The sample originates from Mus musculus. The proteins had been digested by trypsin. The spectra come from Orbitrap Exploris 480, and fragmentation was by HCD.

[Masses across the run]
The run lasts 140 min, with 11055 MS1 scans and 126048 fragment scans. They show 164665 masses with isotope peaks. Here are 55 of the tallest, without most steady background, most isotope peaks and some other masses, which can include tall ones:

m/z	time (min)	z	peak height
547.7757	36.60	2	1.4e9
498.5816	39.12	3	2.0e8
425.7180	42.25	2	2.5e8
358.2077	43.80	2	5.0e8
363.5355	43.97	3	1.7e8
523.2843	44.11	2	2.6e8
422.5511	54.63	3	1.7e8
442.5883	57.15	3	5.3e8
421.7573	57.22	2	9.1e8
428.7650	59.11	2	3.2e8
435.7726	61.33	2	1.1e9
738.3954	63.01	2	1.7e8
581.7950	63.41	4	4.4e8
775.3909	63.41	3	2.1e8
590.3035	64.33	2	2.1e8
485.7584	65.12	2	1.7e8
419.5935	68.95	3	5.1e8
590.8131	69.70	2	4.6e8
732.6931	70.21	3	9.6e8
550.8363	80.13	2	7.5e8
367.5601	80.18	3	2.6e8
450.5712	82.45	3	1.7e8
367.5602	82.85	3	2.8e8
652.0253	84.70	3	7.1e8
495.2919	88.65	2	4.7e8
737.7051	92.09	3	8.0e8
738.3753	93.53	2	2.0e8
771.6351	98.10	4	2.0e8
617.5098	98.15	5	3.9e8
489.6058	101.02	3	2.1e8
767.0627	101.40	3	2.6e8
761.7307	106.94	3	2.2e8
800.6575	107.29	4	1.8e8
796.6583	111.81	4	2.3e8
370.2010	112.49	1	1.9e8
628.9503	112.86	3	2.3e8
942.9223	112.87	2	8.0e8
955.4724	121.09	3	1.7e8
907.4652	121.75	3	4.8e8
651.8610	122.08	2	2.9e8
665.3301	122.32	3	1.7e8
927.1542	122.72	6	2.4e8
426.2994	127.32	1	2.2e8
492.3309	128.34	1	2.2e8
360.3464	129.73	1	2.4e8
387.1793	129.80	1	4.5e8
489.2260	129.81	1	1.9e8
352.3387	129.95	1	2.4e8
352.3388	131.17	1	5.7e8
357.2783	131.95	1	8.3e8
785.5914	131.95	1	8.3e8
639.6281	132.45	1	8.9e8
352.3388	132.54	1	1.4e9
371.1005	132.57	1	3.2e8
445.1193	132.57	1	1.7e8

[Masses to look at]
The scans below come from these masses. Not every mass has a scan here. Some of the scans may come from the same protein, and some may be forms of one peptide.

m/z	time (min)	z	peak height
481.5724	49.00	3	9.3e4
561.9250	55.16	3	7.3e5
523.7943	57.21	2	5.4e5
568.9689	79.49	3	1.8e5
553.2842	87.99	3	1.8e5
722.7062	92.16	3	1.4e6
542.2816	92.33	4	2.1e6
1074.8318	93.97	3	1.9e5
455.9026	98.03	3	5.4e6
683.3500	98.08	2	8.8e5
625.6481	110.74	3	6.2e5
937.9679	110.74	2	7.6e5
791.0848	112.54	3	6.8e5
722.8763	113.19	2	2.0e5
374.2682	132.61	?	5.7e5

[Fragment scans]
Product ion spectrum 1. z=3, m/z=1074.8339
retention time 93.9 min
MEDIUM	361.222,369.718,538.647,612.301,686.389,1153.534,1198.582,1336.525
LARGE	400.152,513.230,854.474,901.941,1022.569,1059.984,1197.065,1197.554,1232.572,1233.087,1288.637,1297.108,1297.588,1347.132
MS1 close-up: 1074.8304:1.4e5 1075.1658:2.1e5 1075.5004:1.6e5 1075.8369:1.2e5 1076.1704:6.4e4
Matched peaks: 361.222 (y3 +VSR), 686.389 (y6 +PLD), 854.474 (y8 +PA), 1022.569 (y10 +PA), 901.941 (y17++), 1153.534 (y21++), 1197.065 (y22++ +S), 1232.572 (y23++ +A), 1297.108 (y24++ +E), 400.152 (b5-H2O), 513.230 (b6-H2O), 612.301 (b7-H2O)
Rank 1: ESSGGLVEASTSWEEAQGEEHPAPAPLDVSR
Confidence in the match: 90%
Protein: Guanine nucleotide exchange factor for Rab-3A (Rab3il1, Q8VDV3)

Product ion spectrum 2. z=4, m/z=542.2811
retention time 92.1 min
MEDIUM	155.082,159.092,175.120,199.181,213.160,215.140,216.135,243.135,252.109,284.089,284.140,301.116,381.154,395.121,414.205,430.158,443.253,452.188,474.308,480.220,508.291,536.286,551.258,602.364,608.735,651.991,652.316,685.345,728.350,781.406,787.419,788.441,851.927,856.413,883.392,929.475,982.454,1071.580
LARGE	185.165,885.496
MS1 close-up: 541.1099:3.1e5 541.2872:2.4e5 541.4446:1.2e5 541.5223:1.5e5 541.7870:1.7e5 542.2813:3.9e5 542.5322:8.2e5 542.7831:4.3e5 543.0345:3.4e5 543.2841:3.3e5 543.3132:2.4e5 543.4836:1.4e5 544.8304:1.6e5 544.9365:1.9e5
Matched peaks: 175.120 (y1 +R), 474.308 (y4 +VSL), 602.364 (y5 +Q), 788.441 (y6 +W), 885.496 (y7 +P), 443.253 (y7++), 1071.580 (y8 +W), 536.286 (y8++), 787.419 (y13++), 851.927 (y14++ +E), 651.991 (y17+++ +GGH), 213.160 (b2 +IV), 185.165 (a2), 216.135 (internal SK), 252.109 (internal GGH), 284.140 (internal WP), 381.154 (internal GGHE), 159.092 (Imm-W)
Rank 1: IVGGHEASESKWPWQVSLR
Confidence in the match: 99%
Protein: Tryptase beta-2 (Tpsb2, P21845)

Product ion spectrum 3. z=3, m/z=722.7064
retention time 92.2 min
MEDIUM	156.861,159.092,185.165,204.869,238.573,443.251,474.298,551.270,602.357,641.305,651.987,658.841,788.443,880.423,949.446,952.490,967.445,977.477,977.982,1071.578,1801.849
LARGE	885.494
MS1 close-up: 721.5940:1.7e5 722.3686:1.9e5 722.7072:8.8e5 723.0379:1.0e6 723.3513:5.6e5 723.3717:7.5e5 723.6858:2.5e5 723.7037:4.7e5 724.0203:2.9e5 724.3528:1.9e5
The same neutral mass as scan 2, in a different charge state and at about the same time. Recurring here: that scan's y4, y5, y6, y7, y7++, y8 and y17+++.
Matched peaks: 474.298 (y4), 602.357 (y5 +Q), 788.443 (y6 +W), 885.494 (y7 +P), 443.251 (y7++), 1071.578 (y8 +W), 977.477 (y17++), 651.987 (y17+++), 880.423 (b9), 967.445 (b10 +S), 641.305 (b12++ +KW), 949.446 (b10-H2O), 185.165 (a2), 159.092 (Imm-W), 977.982 (y17++ M+1)
Rank 1: IVGGHEASESKWPWQVSLR
Confidence in the match: 90%
Protein: Tryptase beta-2 (Tpsb2, P21845)

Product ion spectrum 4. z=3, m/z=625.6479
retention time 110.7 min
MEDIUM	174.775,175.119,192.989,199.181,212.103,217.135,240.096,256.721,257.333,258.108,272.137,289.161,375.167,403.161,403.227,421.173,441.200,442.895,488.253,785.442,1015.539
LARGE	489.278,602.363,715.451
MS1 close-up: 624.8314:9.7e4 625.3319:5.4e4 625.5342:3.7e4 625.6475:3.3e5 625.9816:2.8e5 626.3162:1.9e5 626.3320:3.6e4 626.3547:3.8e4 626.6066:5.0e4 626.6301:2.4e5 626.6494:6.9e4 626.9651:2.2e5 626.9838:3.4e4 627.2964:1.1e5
Matched peaks: 175.119 (y1 +R), 289.161 (y2 +N), 489.278 (y4 +SL), 602.363 (y5 +L), 715.451 (y6 +L), 1015.539 (y9 +GDQ), 258.108 (b2 +EQ), 421.173 (b3 +Y), 272.137 (y2-NH3), 240.096 (b2-H2O), 403.161 (b3-H2O)
Rank 1: EQYLYYGDQLLSLNR
Confidence in the match: 99%
Protein: Tryptase beta-2 (Tpsb2, P21845)

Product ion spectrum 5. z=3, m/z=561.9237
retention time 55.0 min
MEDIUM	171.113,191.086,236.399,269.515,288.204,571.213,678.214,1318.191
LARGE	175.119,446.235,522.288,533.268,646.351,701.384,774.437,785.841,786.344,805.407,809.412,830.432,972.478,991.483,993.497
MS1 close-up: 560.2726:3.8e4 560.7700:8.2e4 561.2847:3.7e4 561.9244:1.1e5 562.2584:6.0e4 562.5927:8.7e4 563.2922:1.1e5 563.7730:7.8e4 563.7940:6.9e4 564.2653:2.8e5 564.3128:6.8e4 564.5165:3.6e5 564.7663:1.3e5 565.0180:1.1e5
Matched peaks: 175.119 (y1 +R), 446.235 (y4 +PSS), 533.268 (y5 +S), 646.351 (y6 +I), 809.412 (y7 +Y), 972.478 (y8 +Y), 785.841 (y14++), 171.113 (b2 +LG), 786.344 (y14++ M+1)
Rank 1: LGDSDSHYYISPSSR
Confidence in the match: 99%
Protein: Guanine nucleotide exchange factor for Rab-3A (Rab3il1, Q8VDV3)

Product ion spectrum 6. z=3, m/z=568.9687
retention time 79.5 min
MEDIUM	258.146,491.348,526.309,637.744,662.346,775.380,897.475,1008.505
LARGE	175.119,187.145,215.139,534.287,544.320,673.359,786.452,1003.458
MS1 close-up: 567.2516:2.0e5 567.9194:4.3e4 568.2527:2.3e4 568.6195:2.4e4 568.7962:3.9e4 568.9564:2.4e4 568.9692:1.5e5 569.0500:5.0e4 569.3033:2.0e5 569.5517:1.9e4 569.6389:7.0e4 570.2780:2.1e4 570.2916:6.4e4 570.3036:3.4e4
Matched peaks: 175.119 (y1 +R), 544.320 (y4 +QLQ), 673.359 (y5 +E), 786.452 (y6 +L), 258.146 (b2 +KE), 534.287 (b4 +YL), 662.346 (b5 +Q), 526.309 (y4-H2O), 897.475 (y7-NH3)
Rank 1: KEYLQEQLEQLQR
Confidence in the match: 99%
Protein: NF-kappa-B essential modulator (Ikbkg, O88522)

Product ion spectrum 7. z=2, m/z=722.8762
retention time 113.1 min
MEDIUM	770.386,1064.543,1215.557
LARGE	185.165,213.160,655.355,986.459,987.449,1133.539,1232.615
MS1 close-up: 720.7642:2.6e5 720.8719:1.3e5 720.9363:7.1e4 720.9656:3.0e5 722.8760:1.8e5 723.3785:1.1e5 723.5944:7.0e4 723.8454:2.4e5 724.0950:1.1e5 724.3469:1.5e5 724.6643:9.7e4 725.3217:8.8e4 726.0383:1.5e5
Matched peaks: 655.355 (y5), 770.386 (y6 +D), 986.459 (y8 +SE), 1133.539 (y9 +F), 1232.615 (y10 +V), 213.160 (b2 +VL), 1215.557 (y10-NH3), 185.165 (a2)
Rank 1: VLVFSEDGYFLR
Confidence in the match: 90%
Protein: NHL repeat-containing protein 3 (Nhlrc3, Q8CCH2)

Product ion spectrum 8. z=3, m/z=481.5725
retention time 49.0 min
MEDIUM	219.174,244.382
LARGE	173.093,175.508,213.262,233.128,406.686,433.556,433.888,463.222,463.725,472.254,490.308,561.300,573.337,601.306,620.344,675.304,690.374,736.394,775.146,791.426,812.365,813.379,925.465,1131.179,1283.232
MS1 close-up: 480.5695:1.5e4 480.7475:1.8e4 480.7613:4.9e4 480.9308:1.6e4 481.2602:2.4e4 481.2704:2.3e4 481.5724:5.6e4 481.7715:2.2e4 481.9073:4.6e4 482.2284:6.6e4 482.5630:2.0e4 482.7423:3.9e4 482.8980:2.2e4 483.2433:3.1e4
Matched peaks: 675.304 (y6), 812.365 (y7 +H), 406.686 (y7++), 925.465 (y8 +I), 463.222 (y8++), 601.306 (y10++ +YI), 433.556 (y11+++ +P), 433.888 (y11+++ M+1), 463.725 (y8++ M+1)
Rank 1: GSPYIIHAEGNER
Confidence in the match: 90%
Protein: Malonate--CoA ligase ACSF3, mitochondrial (Acsf3, Q3URE1)

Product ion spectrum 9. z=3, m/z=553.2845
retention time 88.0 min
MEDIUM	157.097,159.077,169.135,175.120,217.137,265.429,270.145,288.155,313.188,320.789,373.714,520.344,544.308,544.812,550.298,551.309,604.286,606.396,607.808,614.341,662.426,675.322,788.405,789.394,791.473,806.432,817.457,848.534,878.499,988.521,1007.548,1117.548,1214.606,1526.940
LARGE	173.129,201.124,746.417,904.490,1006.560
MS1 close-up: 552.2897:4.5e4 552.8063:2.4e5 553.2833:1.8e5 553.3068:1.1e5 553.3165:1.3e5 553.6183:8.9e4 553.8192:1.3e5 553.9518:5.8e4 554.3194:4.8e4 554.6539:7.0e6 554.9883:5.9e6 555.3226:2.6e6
Matched peaks: 175.120 (y1 +R), 604.286 (y4 +EHY), 675.322 (y5 +A), 788.405 (y6 +L), 988.521 (y8 +SI), 1117.548 (y9 +E), 1214.606 (y10 +P), 607.808 (y10++), 217.137 (a2)
Rank 1: MLQAPESILAEHYR
Confidence in the match: 99%
Protein: Nucleoside diphosphate kinase, mitochondrial (Nme4, Q9WV84)
Another precursor seems to contribute: SISAPVIFDR/2 at m/z 552.81, with 201.124 (b2), 288.155 (b3), 550.298 (y4), 746.417 (y6), 817.457 (y7), 904.490 (y8)

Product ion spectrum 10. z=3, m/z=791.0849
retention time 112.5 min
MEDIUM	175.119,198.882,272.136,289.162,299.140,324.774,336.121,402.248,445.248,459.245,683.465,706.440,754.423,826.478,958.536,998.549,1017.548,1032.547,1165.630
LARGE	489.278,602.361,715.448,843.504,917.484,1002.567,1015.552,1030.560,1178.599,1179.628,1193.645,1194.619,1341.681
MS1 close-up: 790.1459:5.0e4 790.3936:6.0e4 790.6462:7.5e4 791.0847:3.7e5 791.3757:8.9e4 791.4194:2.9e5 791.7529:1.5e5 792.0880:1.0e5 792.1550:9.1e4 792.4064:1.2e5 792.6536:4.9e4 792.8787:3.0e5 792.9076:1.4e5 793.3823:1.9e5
Relative to scan 4, this peptide measures about 496.31 Da heavier. Shared peaks include scan 4's y1, y2, y4, y5, y6 and y9. Moved by the same mass: scan 4's b2 to 754.423 (b6 here), b3 to 917.484 (b7 here).
Matched peaks: 175.119 (y1 +R), 289.162 (y2 +N), 402.248 (y3 +L), 489.278 (y4 +S), 602.361 (y5 +L), 715.448 (y6 +L), 843.504 (y7 +Q), 958.536 (y8 +D), 1015.552 (y9 +G), 1341.681 (y11 +YY), 754.423 (b6), 917.484 (b7 +Y), 459.245 (b7++), 1030.560 (b8 +L), 1193.645 (b9 +Y), 272.136 (y2-NH3), 826.478 (y7-NH3), 1002.567 (a8), 1165.630 (a9), 336.121 (internal YGD)
Rank 1: VQLREQYLYYGDQLLSLNR
Confidence in the match: 99%
Protein: Tryptase beta-2 (Tpsb2, P21845)

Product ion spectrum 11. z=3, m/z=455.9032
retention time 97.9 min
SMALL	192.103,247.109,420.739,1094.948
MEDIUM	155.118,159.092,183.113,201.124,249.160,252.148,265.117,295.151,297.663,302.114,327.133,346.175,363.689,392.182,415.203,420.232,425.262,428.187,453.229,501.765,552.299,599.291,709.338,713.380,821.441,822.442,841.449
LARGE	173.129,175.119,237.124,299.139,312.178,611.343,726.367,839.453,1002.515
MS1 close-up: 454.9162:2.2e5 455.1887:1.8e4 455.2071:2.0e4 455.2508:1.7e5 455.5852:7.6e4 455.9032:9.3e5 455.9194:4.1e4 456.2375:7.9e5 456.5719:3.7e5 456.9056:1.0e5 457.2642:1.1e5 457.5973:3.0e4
Matched peaks: 175.119 (y1 +R), 312.178 (y2 +H), 425.262 (y3 +I), 611.343 (y4 +W), 726.367 (y5 +D), 363.689 (y5++), 839.453 (y6 +L), 420.232 (y6++), 1002.515 (y7 +Y), 501.765 (y7++), 201.124 (b2 +VT), 295.151 (y2-NH3), 297.663 (y4-NH3++), 709.338 (y5-NH3), 821.441 (y6-H2O), 183.113 (b2-H2O), 346.175 (b3-H2O), 173.129 (a2), 237.124 (internal TY-CO), 247.109 (internal TY-H2O), 265.117 (internal TY), 299.139 (internal YY-CO), 302.114 (internal DW), 327.133 (internal YY), 392.182 (internal YLD), 159.092 (Imm-W)
Rank 1: VTYYLDWIHR
Confidence in the match: 99%
Protein: Tryptase beta-2 (Tpsb2, P21845)

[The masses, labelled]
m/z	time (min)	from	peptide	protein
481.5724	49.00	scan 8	GSPYIIHAEGNER	Acsf3
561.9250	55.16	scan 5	LGDSDSHYYISPSSR	Rab3il1
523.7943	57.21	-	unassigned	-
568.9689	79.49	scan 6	KEYLQEQLEQLQR	Ikbkg
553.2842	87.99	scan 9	MLQAPESILAEHYR	Nme4
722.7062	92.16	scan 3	IVGGHEASESKWPWQVSLR	Tpsb2
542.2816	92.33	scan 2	IVGGHEASESKWPWQVSLR	Tpsb2
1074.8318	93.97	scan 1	ESSGGLVEASTSWEEAQGEEHPAPAPLDVSR	Rab3il1
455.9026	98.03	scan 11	VTYYLDWIHR	Tpsb2
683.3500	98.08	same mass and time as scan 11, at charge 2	VTYYLDWIHR	Tpsb2
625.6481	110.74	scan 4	EQYLYYGDQLLSLNR	Tpsb2
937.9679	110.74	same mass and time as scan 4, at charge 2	EQYLYYGDQLLSLNR	Tpsb2
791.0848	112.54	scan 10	VQLREQYLYYGDQLLSLNR	Tpsb2
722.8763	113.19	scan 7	VLVFSEDGYFLR	Nhlrc3
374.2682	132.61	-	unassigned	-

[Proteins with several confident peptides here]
- Scans 1 and 5: 2 peptides of Guanine nucleotide exchange factor for Rab-3A (Rab3il1, Q8VDV3). These scans cover residues 34-64 and 318-332 of its 383 residues.
- Scans 2, 3, 4, 10 and 11: 4 peptides of Tryptase beta-2 (Tpsb2, P21845). These scans cover residues 32-50, 89-107 and 261-270 of its 276 residues.